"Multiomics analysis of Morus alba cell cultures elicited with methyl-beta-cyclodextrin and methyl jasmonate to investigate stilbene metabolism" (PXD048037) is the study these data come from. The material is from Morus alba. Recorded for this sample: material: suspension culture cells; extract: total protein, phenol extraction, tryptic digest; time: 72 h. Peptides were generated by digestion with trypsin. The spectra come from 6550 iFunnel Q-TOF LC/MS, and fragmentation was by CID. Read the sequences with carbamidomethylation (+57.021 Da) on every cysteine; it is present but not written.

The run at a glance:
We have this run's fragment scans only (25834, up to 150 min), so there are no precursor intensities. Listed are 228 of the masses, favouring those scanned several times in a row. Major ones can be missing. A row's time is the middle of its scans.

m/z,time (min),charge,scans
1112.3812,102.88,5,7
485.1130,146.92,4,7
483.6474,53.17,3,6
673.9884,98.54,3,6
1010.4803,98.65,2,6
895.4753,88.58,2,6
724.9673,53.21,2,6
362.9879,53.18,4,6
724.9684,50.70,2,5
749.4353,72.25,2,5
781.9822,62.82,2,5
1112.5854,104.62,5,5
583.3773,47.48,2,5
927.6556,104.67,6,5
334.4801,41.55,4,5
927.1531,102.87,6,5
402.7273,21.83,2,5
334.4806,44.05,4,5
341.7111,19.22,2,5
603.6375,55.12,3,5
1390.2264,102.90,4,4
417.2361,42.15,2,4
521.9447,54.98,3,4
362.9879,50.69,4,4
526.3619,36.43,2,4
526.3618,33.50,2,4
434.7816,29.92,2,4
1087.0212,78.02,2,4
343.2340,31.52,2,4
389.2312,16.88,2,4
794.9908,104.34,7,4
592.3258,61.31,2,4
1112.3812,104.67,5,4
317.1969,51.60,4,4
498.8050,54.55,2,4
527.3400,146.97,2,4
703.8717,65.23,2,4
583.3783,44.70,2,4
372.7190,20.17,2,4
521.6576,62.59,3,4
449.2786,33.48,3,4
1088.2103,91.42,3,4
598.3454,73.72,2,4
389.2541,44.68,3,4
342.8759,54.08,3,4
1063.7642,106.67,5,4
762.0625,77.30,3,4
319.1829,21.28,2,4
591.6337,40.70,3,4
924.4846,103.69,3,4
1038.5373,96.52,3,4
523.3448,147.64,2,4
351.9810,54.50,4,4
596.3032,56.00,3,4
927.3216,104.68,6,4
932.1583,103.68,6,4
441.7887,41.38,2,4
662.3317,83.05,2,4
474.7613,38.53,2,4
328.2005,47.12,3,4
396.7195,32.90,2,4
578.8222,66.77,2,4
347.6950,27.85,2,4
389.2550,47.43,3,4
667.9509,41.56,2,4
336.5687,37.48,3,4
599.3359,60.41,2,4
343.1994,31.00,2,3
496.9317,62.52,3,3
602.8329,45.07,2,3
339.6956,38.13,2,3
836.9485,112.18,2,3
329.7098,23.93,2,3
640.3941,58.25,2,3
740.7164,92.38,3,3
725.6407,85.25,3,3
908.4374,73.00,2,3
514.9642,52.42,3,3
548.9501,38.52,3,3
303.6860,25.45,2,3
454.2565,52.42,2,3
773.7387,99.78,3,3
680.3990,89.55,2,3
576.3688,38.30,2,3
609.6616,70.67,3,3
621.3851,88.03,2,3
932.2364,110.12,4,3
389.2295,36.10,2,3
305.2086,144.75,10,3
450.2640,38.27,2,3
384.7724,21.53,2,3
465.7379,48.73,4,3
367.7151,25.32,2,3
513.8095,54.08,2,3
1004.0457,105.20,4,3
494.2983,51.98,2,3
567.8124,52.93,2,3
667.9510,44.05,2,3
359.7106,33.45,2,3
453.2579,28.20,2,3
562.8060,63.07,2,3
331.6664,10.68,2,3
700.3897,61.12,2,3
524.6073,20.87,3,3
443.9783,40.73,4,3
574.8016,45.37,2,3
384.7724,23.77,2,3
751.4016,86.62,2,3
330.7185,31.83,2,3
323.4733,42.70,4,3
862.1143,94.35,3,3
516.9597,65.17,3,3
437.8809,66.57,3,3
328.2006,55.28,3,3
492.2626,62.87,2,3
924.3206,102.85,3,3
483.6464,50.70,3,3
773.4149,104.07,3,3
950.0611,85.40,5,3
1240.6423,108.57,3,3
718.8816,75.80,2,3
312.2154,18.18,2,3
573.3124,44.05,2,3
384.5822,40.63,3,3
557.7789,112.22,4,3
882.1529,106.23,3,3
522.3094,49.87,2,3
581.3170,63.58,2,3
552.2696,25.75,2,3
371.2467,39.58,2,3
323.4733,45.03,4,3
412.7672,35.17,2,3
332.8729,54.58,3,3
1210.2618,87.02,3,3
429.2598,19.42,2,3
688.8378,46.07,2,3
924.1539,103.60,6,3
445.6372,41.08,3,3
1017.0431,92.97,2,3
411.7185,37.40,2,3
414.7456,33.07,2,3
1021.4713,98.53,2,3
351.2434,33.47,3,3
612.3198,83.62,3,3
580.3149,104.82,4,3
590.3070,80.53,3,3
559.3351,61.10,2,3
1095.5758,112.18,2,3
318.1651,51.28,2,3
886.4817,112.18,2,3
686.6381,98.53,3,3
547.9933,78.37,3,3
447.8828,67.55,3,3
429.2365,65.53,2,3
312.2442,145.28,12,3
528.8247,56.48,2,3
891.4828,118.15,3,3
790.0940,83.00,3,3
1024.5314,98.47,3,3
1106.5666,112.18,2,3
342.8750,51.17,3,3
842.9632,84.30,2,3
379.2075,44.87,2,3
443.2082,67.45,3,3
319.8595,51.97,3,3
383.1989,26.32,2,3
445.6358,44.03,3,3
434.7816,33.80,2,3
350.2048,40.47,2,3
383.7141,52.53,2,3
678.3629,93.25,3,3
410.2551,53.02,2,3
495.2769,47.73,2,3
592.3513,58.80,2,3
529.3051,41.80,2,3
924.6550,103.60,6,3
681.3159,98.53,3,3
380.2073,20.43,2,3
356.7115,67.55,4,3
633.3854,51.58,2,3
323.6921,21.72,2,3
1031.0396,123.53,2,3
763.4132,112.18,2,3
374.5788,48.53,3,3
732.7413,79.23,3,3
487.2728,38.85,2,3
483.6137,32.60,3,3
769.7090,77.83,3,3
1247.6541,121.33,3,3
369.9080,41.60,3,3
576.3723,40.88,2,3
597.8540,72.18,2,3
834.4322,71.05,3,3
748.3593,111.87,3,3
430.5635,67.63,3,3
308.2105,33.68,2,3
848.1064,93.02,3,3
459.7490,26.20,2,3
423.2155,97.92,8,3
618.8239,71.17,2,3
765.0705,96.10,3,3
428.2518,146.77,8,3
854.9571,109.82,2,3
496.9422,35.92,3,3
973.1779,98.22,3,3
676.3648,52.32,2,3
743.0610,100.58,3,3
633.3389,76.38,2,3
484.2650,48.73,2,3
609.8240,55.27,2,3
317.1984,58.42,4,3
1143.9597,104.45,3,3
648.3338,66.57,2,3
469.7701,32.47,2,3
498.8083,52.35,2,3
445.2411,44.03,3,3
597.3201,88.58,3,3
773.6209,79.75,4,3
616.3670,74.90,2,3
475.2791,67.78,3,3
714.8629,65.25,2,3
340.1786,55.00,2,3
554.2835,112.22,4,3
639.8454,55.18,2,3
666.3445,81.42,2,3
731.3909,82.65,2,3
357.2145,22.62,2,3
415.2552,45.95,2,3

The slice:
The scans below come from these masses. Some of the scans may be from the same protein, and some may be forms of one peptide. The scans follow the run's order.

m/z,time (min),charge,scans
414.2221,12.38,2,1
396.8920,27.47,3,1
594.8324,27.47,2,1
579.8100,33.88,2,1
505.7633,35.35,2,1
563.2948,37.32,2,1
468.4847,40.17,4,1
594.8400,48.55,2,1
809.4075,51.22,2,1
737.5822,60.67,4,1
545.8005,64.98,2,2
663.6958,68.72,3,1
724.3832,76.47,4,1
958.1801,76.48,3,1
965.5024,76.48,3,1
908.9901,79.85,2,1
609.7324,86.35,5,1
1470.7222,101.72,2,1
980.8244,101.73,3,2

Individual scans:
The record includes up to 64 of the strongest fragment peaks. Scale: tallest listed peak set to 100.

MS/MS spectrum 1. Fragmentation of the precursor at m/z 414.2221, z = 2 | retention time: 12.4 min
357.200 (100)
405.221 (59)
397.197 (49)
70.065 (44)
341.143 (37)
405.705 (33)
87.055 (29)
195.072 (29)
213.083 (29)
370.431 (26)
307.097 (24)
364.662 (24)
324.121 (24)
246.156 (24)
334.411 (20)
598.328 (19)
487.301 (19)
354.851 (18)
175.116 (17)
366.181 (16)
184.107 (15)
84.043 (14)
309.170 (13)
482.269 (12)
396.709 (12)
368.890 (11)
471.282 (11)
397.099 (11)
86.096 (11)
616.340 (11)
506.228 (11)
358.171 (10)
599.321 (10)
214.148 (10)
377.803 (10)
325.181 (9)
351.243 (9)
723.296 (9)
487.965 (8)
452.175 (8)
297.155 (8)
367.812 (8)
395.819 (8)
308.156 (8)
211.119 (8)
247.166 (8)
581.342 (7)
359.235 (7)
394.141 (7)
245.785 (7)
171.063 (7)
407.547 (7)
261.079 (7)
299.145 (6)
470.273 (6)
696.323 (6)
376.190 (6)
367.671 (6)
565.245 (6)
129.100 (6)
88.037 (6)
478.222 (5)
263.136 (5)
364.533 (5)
Sequence: NPEQLAR
Probability correct: 99%
Peak identities:
175.116: y1
246.156: y2
359.235: y3
487.301: y4
616.340: y5
357.200: y6 2+
341.143: b3
470.273: y4-NH3
598.328: y5-H2O
599.321: y5-NH3
324.121: b3-NH3
452.175: b4-NH3
87.055: a1
184.107: a2
405.221: precursor-H2O 2+
405.705: precursor-NH3 2+
70.065: immonium P
86.096: immonium L/I

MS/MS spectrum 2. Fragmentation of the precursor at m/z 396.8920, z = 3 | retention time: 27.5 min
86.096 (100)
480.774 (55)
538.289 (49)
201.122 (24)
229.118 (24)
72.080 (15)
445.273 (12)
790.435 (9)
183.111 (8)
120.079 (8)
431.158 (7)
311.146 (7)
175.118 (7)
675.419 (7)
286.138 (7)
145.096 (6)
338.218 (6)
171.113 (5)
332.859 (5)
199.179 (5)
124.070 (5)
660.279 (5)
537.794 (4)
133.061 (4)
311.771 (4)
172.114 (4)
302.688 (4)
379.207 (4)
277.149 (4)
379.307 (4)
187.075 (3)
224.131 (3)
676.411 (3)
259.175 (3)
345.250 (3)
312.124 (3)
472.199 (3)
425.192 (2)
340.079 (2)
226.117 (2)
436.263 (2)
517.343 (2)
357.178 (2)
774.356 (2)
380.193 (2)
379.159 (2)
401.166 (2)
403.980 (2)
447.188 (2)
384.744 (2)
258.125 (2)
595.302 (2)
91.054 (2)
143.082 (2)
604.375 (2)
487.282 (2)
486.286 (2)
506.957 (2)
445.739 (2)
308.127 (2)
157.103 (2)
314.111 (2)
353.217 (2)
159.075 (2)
Sequence: IDAVDASTIKR
Probability correct: 99%
Peak identities:
175.118: y1
517.343: y4
259.175: y4 2+
604.375: y5
302.688: y5 2+
790.435: y7
480.774: y9 2+
538.289: y10 2+
229.118: b2
201.122: a2
159.075: internal-AS
171.113: internal-AV
286.138: internal-DAV
401.166: internal-DAVD
72.080: immonium V
86.096: immonium L/I

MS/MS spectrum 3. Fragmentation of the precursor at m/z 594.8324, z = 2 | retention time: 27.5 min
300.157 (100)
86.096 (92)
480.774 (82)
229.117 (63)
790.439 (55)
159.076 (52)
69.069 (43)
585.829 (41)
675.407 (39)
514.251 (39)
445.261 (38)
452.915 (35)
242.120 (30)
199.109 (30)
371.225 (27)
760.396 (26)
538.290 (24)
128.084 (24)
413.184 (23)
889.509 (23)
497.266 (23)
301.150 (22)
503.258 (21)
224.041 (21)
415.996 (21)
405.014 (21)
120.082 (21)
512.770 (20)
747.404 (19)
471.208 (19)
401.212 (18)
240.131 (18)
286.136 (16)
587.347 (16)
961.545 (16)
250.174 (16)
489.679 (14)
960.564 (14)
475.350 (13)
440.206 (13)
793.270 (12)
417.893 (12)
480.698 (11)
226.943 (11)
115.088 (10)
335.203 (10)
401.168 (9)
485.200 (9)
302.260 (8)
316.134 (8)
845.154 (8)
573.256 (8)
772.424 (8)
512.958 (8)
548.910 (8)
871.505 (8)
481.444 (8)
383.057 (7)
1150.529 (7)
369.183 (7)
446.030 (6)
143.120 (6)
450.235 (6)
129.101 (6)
The same neutral mass as scan 2, at another charge and at about the same time. Shared peaks include that scan's b2, y7, y9 2+ and y10 2+.
Sequence: IDAVDASTIKR
Probability correct: 95%
Peak identities:
675.407: y6
790.439: y7
889.509: y8
445.261: y8 2+
960.564: y9
480.774: y9 2+
538.290: y10 2+
229.117: b2
300.157: b3
514.251: b5
587.347: y5-NH3
772.424: y7-H2O
871.505: y8-H2O
585.829: precursor-H2O 2+
159.076: internal-AS
401.168: internal-DAVD
86.096: immonium L/I

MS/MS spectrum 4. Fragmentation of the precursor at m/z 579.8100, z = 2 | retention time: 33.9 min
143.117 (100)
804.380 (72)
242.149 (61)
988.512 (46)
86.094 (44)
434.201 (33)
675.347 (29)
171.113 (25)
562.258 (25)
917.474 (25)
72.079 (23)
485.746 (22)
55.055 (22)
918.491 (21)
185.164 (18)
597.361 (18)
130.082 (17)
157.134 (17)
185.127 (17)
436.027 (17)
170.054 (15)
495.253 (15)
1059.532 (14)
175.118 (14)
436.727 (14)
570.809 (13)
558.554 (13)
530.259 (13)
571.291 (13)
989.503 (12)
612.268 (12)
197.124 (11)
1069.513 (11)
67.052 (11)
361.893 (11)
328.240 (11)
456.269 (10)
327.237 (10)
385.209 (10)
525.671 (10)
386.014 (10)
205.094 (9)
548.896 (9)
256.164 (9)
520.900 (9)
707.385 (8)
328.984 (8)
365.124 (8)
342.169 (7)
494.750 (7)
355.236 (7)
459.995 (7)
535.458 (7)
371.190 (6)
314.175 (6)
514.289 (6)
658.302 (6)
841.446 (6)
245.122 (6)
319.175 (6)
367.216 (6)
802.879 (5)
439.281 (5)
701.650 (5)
Sequence: VAAIELQDGSR
Probability correct: 99%
Peak identities:
175.118: y1
319.175: y3
434.201: y4
562.258: y5
675.347: y6
804.380: y7
917.474: y8
988.512: y9
494.750: y9 2+
1059.532: y10
171.113: b2
242.149: b3
355.236: b4
597.361: b6
245.122: y2-NH3
485.746: y9-H2O 2+
143.117: a2
327.237: a4
570.809: precursor-H2O 2+
571.291: precursor-NH3 2+
157.134: internal-AI-CO
185.127: internal-AI
256.164: internal-AAI
371.190: internal-ELQ
385.209: internal-AAIE
72.079: immonium V
86.094: immonium L/I

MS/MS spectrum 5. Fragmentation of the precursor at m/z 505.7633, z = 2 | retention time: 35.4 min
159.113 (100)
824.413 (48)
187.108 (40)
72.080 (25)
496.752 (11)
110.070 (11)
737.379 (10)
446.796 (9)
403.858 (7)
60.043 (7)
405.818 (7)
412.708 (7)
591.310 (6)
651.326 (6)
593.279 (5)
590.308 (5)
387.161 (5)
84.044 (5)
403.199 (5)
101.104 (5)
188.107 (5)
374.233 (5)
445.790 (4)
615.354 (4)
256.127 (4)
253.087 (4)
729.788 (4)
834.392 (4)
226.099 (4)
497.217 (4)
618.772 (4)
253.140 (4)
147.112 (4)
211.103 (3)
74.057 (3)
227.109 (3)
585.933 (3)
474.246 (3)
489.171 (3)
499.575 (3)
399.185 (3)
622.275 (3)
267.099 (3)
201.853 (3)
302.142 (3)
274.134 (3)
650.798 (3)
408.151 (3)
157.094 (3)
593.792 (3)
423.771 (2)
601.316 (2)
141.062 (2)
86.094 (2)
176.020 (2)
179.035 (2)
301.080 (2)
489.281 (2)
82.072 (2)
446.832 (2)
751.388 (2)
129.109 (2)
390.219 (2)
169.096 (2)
Sequence: SVSFSEINK
Probability correct: 95%
Peak identities:
147.112: y1
374.233: y3
590.308: y5
737.379: y6
824.413: y7
412.708: y7 2+
187.108: b2
169.096: b2-H2O
256.127: b3-H2O
403.199: b4-H2O
159.113: a2
496.752: precursor-H2O 2+
72.080: immonium V
84.044: immonium E-H2O
86.094: immonium L/I

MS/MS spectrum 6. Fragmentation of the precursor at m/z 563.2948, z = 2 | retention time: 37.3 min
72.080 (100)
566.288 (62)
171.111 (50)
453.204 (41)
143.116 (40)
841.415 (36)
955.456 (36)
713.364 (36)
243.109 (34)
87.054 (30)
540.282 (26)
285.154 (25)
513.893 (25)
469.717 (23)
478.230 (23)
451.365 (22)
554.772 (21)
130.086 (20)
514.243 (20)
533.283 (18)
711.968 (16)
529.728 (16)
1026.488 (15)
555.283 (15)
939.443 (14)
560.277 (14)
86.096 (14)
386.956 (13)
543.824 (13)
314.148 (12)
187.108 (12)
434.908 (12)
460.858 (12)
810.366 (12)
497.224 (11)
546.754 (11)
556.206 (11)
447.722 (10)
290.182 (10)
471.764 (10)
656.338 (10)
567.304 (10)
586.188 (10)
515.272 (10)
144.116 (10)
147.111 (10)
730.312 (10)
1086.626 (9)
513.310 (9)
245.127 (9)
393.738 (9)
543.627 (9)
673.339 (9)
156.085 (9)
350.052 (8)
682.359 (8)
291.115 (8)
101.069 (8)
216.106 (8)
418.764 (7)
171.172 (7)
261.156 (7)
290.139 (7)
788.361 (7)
Sequence: VANQFIYDR
Probability correct: 90%
Peak identities:
290.139: y2
453.204: y3
566.288: y4
713.364: y5
841.415: y6
955.456: y7
478.230: y7 2+
1026.488: y8
171.111: b2
285.154: b3
560.277: b5
469.717: y7-NH3 2+
656.338: b6-NH3
143.116: a2
554.772: precursor-NH3 2+
243.109: internal-NQ
261.156: internal-FI
72.080: immonium V
86.096: immonium L/I
87.054: immonium N
101.069: immonium Q

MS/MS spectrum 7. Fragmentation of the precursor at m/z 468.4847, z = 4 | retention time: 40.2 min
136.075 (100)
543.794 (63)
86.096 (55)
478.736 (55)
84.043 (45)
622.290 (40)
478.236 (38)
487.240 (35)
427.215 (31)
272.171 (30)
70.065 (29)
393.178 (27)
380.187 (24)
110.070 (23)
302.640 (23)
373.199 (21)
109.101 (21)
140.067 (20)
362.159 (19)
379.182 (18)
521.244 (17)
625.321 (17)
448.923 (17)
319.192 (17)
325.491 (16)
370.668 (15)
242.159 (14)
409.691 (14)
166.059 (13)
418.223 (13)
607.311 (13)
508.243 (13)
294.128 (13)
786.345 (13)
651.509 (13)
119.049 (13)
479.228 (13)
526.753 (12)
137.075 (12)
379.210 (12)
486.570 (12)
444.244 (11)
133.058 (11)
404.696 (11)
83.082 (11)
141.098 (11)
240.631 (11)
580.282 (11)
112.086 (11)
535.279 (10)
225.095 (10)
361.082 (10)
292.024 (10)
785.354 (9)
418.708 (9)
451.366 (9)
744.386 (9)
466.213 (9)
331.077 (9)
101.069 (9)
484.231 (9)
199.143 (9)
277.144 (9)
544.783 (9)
Sequence: EHLQNYIQTHYTAPR
Probability correct: 99%
Peak identities:
272.171: y2
607.311: y5
744.386: y6
487.240: y8 2+
543.794: y9 2+
625.321: y10 2+
380.187: b3
508.243: b4
622.290: b5
785.354: b6
393.178: b6 2+
478.236: y8-H2O 2+
478.736: y8-NH3 2+
535.279: y9-NH3 2+
302.640: b5-H2O 2+
70.065: immonium P
84.043: immonium E-H2O
86.096: immonium L/I
110.070: immonium H
112.086: immonium R-NH3
136.075: immonium Y

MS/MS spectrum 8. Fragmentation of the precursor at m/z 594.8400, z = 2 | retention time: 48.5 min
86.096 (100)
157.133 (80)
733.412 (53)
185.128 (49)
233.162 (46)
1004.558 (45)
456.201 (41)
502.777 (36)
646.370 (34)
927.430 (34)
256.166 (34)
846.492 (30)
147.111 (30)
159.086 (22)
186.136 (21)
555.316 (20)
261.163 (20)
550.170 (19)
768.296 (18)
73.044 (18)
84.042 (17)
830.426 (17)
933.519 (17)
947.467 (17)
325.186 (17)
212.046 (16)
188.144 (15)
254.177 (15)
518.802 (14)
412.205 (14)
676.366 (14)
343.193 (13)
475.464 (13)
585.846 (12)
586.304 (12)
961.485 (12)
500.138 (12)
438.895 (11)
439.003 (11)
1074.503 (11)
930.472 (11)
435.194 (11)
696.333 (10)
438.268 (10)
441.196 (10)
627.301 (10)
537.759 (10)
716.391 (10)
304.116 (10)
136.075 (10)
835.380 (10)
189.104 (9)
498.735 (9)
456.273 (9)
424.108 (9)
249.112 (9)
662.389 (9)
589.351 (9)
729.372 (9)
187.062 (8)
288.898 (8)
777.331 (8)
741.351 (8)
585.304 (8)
Sequence: AIASLSGETIVK
Probability correct: 90%
Peak identities:
147.111: y1
589.351: y5
646.370: y6
733.412: y7
846.492: y8
933.519: y9
1004.558: y10
502.777: y10 2+
185.128: b2
256.166: b3
343.193: b4
456.273: b5
729.372: b8
830.426: b9
716.391: y7-NH3
325.186: b4-H2O
438.268: b5-H2O
157.133: a2
585.846: precursor-H2O 2+
86.096: immonium L/I

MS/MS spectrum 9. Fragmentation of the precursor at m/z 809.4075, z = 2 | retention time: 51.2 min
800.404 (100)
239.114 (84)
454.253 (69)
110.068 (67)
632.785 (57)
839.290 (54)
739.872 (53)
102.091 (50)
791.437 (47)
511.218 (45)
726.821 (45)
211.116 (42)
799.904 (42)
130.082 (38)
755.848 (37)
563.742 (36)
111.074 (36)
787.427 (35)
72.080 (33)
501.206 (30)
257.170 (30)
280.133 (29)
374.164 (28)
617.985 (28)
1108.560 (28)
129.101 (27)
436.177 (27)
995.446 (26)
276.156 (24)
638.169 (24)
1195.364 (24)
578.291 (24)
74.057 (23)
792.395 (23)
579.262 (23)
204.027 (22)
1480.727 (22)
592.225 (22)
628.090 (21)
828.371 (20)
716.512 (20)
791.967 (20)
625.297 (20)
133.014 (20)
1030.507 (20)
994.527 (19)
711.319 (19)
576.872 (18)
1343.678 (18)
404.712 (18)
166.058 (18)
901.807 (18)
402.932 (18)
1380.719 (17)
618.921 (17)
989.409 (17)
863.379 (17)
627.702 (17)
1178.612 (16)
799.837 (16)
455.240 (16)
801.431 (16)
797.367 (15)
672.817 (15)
Sequence: HTSNALALVNSYAEK
Probability correct: 90%
Peak identities:
276.156: y2
711.319: y6
994.527: y9
1178.612: y11
1480.727: y14
239.114: b2
511.218: b5
404.712: b8 2+
454.253: b9 2+
1108.560: b11
129.101: y1-H2O
579.262: y5-H2O
792.395: y7-H2O
211.116: a2
800.404: precursor-H2O 2+
374.164: internal-TSNA
436.177: internal-NSYA
72.080: immonium V
110.068: immonium H

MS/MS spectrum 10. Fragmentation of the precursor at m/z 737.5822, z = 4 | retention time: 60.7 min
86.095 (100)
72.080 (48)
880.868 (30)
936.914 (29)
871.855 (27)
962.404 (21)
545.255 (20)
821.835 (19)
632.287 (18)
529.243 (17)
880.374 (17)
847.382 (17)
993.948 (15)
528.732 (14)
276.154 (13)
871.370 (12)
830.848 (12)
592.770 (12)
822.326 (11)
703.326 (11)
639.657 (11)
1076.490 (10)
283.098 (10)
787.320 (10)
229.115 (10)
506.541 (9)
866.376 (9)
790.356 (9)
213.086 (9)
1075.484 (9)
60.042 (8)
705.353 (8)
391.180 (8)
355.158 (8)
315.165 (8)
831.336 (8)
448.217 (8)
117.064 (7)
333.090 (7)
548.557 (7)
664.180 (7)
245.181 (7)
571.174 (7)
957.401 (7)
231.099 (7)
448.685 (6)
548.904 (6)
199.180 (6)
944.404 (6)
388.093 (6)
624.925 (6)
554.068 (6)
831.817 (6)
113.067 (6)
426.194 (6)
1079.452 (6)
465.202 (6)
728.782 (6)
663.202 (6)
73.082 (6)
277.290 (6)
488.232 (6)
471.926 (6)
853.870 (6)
Sequence: LHFHDCFVQGCDGSVLLDGSASGPDEK
Probability correct: 99%
Peak identities:
276.154: y2
391.180: y3
488.232: y4
545.255: y5
632.287: y6
703.326: y7
790.356: y8
847.382: y9
962.404: y10
1075.484: y11
853.870: y17 2+
957.401: b7
528.732: b8 2+
592.770: b9 2+
787.320: b13 2+
830.848: b14 2+
880.374: b15 2+
936.914: b16 2+
944.404: y10-H2O
529.243: y11-H2O 2+
821.835: b14-H2O 2+
822.326: b14-NH3 2+
871.370: b15-H2O 2+
871.855: b15-NH3 2+
213.086: internal-PD
72.080: immonium V
86.095: immonium L/I
73.082: immonium V iso1
880.868: b15 2+ iso1
1076.490: y11 iso1

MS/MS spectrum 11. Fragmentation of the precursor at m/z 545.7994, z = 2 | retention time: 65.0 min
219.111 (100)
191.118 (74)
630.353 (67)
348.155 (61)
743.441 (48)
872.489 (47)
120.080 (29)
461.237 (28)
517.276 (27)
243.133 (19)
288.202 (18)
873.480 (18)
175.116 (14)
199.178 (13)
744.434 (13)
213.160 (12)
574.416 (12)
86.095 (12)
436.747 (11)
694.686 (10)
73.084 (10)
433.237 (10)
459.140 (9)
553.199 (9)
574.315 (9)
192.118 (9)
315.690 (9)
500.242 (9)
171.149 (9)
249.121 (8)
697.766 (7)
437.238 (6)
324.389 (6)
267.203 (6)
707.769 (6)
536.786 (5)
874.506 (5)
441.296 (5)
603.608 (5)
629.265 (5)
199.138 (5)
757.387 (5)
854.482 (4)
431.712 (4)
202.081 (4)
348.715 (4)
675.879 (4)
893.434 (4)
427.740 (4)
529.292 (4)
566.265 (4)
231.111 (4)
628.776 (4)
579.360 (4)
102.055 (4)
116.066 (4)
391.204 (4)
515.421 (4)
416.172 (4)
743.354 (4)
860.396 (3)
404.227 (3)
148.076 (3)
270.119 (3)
Sequence: AFEIINDLR
Probability correct: 99%
Peak identities:
175.116: y1
288.202: y2
517.276: y4
630.353: y5
743.441: y6
872.489: y7
436.747: y7 2+
219.111: b2
348.155: b3
461.237: b4
574.315: b5
500.242: y4-NH3
854.482: y7-H2O
427.740: y7-H2O 2+
191.118: a2
536.786: precursor-H2O 2+
243.133: internal-EI
86.095: immonium L/I
102.055: immonium E
120.080: immonium F

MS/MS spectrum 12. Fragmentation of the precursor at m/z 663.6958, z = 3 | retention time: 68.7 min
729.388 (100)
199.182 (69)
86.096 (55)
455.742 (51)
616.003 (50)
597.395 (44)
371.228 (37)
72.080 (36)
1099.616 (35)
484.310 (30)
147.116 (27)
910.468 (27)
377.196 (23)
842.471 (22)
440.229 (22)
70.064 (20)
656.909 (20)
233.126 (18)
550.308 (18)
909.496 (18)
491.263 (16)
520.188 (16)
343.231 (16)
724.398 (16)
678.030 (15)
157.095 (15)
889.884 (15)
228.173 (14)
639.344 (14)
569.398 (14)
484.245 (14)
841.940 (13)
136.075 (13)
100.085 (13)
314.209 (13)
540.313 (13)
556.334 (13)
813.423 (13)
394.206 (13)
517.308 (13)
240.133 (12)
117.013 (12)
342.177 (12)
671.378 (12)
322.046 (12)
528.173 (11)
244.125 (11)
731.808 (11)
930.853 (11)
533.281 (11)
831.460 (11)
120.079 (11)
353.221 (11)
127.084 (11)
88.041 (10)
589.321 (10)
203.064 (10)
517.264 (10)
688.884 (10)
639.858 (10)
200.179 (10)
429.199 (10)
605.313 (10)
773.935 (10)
Sequence: PLVIEEVEVAPPQANEVR
Probability correct: 45%
Peak identities:
517.264: y4
813.423: y7
910.468: y8
455.742: y8 2+
491.263: y9 2+
605.313: y11 2+
909.496: b8
70.064: immonium P
72.080: immonium V
86.096: immonium L/I

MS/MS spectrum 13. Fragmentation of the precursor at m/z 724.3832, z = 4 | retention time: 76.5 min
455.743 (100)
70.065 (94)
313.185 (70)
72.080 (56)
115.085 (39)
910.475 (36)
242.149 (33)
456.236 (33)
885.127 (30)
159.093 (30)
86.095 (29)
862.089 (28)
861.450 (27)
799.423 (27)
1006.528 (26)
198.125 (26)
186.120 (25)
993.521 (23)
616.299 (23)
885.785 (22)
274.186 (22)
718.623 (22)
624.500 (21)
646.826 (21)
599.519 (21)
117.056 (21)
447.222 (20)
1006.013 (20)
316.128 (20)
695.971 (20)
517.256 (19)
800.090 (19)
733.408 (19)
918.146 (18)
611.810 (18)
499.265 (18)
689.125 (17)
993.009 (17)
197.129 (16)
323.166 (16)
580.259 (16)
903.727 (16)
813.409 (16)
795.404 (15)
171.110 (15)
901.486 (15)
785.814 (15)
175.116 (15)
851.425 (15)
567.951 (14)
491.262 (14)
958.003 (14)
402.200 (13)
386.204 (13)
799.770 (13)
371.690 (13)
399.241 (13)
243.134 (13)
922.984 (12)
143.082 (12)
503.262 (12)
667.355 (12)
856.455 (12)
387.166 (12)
Sequence: AAVAWEAGKPLVIEEVEVAPPQANEVR, carrying a sodium ion in place of a proton (+21.982 Da) at an undetermined site
Probability correct: 40%
Peak identities:
175.116: y1
274.186: y2
813.409: y7
910.475: y8
455.743: y8 2+
616.299: y11 2+
851.425: y15 2+
1006.013: y18 2+
799.423: y22 3+
861.450: y23 3+
885.127: y24 3+
918.146: y25 3+
143.082: b2
242.149: b3
313.185: b4
499.265: b5
491.262: b10 2+
993.009: b19 2+
386.204: y3-NH3
795.404: y7-H2O
447.222: y8-NH3 2+
115.085: a2
243.134: internal-IE
316.128: internal-WE
387.166: internal-AWE
70.065: immonium P
72.080: immonium V
86.095: immonium L/I
159.093: immonium W

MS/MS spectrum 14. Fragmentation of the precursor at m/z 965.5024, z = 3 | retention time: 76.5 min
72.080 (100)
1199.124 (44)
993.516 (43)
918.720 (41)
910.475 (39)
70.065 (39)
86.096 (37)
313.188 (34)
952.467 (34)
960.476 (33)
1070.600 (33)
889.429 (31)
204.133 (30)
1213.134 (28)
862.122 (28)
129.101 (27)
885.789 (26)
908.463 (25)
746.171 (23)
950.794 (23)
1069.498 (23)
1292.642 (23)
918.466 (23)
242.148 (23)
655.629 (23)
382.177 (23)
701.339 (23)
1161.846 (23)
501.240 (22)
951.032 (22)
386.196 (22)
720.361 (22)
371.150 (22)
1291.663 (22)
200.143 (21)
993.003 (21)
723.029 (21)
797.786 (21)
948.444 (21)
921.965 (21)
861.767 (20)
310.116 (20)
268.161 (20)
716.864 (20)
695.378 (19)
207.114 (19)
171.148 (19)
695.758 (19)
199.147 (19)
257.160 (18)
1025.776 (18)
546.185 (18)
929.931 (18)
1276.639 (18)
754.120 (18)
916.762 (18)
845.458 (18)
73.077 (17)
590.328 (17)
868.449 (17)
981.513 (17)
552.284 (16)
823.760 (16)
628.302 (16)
Sequence: unknown

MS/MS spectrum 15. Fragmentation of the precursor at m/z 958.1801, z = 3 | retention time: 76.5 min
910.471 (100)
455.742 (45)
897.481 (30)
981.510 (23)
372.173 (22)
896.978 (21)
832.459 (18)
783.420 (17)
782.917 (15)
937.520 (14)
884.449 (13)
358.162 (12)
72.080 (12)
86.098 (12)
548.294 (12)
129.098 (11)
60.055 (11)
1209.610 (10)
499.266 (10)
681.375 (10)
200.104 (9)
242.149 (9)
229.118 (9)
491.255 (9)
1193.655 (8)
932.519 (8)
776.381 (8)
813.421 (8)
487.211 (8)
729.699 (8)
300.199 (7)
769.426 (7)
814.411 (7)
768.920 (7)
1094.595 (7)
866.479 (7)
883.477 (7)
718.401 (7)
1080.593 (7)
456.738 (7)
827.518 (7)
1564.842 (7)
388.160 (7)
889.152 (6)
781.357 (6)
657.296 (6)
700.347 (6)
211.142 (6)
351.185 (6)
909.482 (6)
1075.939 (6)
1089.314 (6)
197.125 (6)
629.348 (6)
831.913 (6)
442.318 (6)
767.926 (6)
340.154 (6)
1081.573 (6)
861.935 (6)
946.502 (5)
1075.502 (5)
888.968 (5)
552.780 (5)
Sequence: AAVAWEAGKPLVIEEVEVAPPQANEVR
Probability correct: 99%
Peak identities:
813.421: y7
910.471: y8
455.742: y8 2+
1080.593: y10
1209.610: y11
242.149: b3
499.266: b5
884.449: b9
981.510: b10
491.255: b10 2+
1094.595: b11
1193.655: b12
718.401: b14 2+
1564.842: b15
782.917: b15 2+
832.459: b16 2+
896.978: b17 2+
946.502: b18 2+
831.913: y15-NH3 2+
937.520: b18-H2O 2+
200.104: internal-QA
211.142: internal-PL
229.118: internal-EV
358.162: internal-EEV
372.173: internal-IEE
681.375: internal-PLVIEE
72.080: immonium V
86.098: immonium L/I
783.420: b15 2+ iso1
897.481: b17 2+ iso1

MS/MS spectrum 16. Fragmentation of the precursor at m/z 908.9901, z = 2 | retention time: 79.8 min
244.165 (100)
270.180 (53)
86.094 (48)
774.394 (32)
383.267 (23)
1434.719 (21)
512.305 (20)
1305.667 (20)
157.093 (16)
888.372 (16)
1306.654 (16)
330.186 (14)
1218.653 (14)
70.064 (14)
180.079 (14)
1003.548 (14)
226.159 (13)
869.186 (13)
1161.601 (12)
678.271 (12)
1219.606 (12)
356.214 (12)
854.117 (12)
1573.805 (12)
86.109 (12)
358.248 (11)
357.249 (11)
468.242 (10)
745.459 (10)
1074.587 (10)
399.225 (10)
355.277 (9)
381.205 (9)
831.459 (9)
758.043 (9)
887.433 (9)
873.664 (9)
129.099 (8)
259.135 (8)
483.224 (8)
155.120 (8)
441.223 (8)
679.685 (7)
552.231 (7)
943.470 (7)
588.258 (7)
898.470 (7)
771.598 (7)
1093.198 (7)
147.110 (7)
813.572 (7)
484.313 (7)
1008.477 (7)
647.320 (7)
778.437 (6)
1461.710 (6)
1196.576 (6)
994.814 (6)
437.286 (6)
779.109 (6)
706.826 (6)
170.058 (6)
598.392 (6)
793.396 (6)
Sequence: GVLLESGSAEEFQLLPK
Probability correct: 99%
Peak identities:
147.110: y1
244.165: y2
357.249: y3
598.392: y5
745.459: y6
1003.548: y8
1074.587: y9
1161.601: y10
1218.653: y11
1305.667: y12
1434.719: y13
774.394: y14 2+
270.180: b3
383.267: b4
512.305: b5
943.470: b10
1219.606: b12
1573.805: b15
484.313: a5
70.064: immonium P
86.094: immonium L/I

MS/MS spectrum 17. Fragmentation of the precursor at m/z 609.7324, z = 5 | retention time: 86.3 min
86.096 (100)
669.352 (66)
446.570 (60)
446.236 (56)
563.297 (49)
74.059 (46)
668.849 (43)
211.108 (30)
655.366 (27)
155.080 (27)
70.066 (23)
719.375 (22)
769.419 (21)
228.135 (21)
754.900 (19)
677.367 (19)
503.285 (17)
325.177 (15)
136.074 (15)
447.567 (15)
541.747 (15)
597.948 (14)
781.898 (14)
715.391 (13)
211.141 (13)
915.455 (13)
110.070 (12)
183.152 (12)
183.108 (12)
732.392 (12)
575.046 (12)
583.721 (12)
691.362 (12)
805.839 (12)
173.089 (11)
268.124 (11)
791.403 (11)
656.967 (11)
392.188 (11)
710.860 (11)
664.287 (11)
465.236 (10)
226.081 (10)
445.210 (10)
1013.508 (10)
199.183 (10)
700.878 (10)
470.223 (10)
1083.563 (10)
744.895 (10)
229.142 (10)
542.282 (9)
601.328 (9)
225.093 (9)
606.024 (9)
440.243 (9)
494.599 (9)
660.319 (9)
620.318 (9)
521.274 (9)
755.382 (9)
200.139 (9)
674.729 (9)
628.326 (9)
Sequence: LNPLVSHLSLYDIAATPGVAADVSHINTR
Probability correct: 90%
Peak identities:
503.285: y4
1083.563: y10
542.282: y10 2+
620.318: y12 2+
668.849: y13 2+
446.236: y13 3+
719.375: y14 2+
754.900: y15 2+
228.135: b2
710.860: y14-NH3 2+
781.898: y16-NH3 2+
211.108: b2-NH3
200.139: a2
70.066: immonium P
74.059: immonium T
86.096: immonium L/I
110.070: immonium H
136.074: immonium Y
446.570: y13 3+ iso1
669.352: y13 2+ iso1

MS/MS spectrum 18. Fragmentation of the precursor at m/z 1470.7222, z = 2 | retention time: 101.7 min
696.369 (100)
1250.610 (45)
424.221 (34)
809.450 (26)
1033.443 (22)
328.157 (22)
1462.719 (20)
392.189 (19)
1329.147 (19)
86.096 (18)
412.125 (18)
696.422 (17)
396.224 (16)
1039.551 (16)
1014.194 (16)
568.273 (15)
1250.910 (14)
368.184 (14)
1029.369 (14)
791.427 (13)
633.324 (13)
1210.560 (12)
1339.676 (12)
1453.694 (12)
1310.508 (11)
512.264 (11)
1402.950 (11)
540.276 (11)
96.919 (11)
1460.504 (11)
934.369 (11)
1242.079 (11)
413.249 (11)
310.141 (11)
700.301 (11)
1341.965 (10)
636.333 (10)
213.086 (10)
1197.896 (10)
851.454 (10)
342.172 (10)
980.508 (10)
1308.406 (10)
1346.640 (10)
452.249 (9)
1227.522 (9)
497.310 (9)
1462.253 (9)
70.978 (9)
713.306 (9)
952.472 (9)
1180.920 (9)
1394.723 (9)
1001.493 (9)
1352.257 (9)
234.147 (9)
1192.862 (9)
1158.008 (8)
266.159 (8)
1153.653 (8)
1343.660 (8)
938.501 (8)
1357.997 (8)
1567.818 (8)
Sequence: GLNGVPDVVECSFVQSNVTELPFFASK
Probability correct: 90%
Peak identities:
234.147: y2
452.249: y4
696.369: y6
809.450: y7
938.501: y8
1039.551: y9
1339.676: y12
1250.610: y22 2+
342.172: b4
851.454: b9
980.508: b10
1242.079: y22-NH3 2+
424.221: b5-NH3
1210.560: b12-NH3
86.096: immonium L/I

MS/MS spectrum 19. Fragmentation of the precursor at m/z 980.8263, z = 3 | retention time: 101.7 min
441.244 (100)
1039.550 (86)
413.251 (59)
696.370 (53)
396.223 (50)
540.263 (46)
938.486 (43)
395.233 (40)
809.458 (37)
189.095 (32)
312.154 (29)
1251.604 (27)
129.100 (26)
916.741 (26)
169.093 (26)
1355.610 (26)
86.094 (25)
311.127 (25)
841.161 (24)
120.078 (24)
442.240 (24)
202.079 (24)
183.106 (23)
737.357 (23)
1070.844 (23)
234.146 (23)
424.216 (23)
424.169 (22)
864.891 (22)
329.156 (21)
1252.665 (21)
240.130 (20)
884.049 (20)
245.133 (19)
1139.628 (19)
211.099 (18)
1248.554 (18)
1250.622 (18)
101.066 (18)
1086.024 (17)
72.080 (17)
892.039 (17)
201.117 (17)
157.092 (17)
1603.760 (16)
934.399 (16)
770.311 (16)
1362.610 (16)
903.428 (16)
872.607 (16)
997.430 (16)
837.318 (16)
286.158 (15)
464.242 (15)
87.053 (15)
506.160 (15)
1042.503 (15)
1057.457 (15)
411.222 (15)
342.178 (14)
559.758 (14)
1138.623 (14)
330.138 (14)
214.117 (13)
The same neutral mass as scan 18, at another charge and at about the same time. The peaks in common include that scan's b4, y2, y6, y7, y8, y9 and y22 2+.
Sequence: GLNGVPDVVECSFVQSNVTELPFFASK
Probability correct: 90%
Peak identities:
234.146: y2
696.370: y6
809.458: y7
938.486: y8
1039.550: y9
1138.623: y10
1252.665: y11
1250.622: y22 2+
342.178: b4
441.244: b5
396.223: y7-H2O 2+
1086.024: y19-H2O 2+
424.216: b5-NH3
413.251: a5
312.154: internal-VPD
411.222: internal-VPDV
72.080: immonium V
86.094: immonium L/I
1139.628: y10 iso1

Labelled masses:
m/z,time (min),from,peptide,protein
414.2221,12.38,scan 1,NPEQLAR,21 kDa protein (W9RGV6)
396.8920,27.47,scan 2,IDAVDASTIKR,mitochondrial processing peptidase (W9QID6)
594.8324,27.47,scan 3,IDAVDASTIKR,mitochondrial processing peptidase (W9QID6)
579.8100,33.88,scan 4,VAAIELQDGSR,monodehydroascorbate reductase (NADH) (W9QH91)
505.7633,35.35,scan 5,SVSFSEINK,Alcohol dehydrogenase (W9S5B0)
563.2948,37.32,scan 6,VANQFIYDR,mitochondrial processing peptidase (W9QID6)
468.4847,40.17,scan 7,EHLQNYIQTHYTAPR,mitochondrial processing peptidase (W9QID6)
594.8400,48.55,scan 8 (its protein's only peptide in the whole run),AIASLSGETIVK,Protein RCC2-like protein (W9RZ02) (rests on one peptide)
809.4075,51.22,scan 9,HTSNALALVNSYAEK,21 kDa protein (W9RGV6)
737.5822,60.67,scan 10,LHFHDCFVQGCDGSVLLDGSASGPDEK,Peroxidase (W9SM58)
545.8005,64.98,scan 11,AFEIINDLR,Peroxidase (W9SM58)
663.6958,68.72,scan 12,PLVIEEVEVAPPQANEVR (only a guess),"Alcohol dehydrogenase (W9S5B0), if the peptide is right"
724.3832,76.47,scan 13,AAVAWEAGKPLVIEEVEVAPPQANEVR + a sodium ion in place of a proton (+21.982 Da) (site open) (only a guess),"Alcohol dehydrogenase (W9S5B0), if the peptide is right"
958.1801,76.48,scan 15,AAVAWEAGKPLVIEEVEVAPPQANEVR,Alcohol dehydrogenase (W9S5B0)
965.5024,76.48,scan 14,no label,-
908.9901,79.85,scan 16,GVLLESGSAEEFQLLPK,monodehydroascorbate reductase (NADH) (W9QH91)
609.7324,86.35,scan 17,LNPLVSHLSLYDIAATPGVAADVSHINTR,Malate dehydrogenase (W9S9W9)
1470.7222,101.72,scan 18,GLNGVPDVVECSFVQSNVTELPFFASK,Malate dehydrogenase (W9S9W9)
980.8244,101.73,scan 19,GLNGVPDVVECSFVQSNVTELPFFASK,Malate dehydrogenase (W9S9W9)

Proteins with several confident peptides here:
- Scans 1 and 9: 2 peptides of 21 kDa protein (L484_011998, W9RGV6, Morus notabilis). These scans cover residues 73-79 and 199-213 of its 216 residues.
- Scans 2, 3, 6 and 7: 3 peptides of mitochondrial processing peptidase (L484_021009, W9QID6, Morus notabilis). These scans cover residues 267-281 and 487-506 of its 534 residues.
- Scans 4 and 16: 2 peptides of monodehydroascorbate reductase (NADH) (L484_024220, W9QH91, Morus notabilis). These scans cover residues 286-296 and 439-455 of its 491 residues.
- Scans 5 and 15: 2 peptides of Alcohol dehydrogenase (L484_003520, W9S5B0, Morus notabilis). These scans cover residues 13-39 and 353-361 of its 380 residues. Scans 12 and 13 may belong here too.
- Scans 10 and 11: 2 peptides of Peroxidase (L484_001961, W9SM58, Morus notabilis). These scans cover residues 73-99 and 111-119 of its 350 residues.
- Scans 17, 18 and 19: 2 peptides of Malate dehydrogenase (L484_018688, W9S9W9, Morus notabilis). These scans cover residues 58-86 and 277-303 of its 349 residues.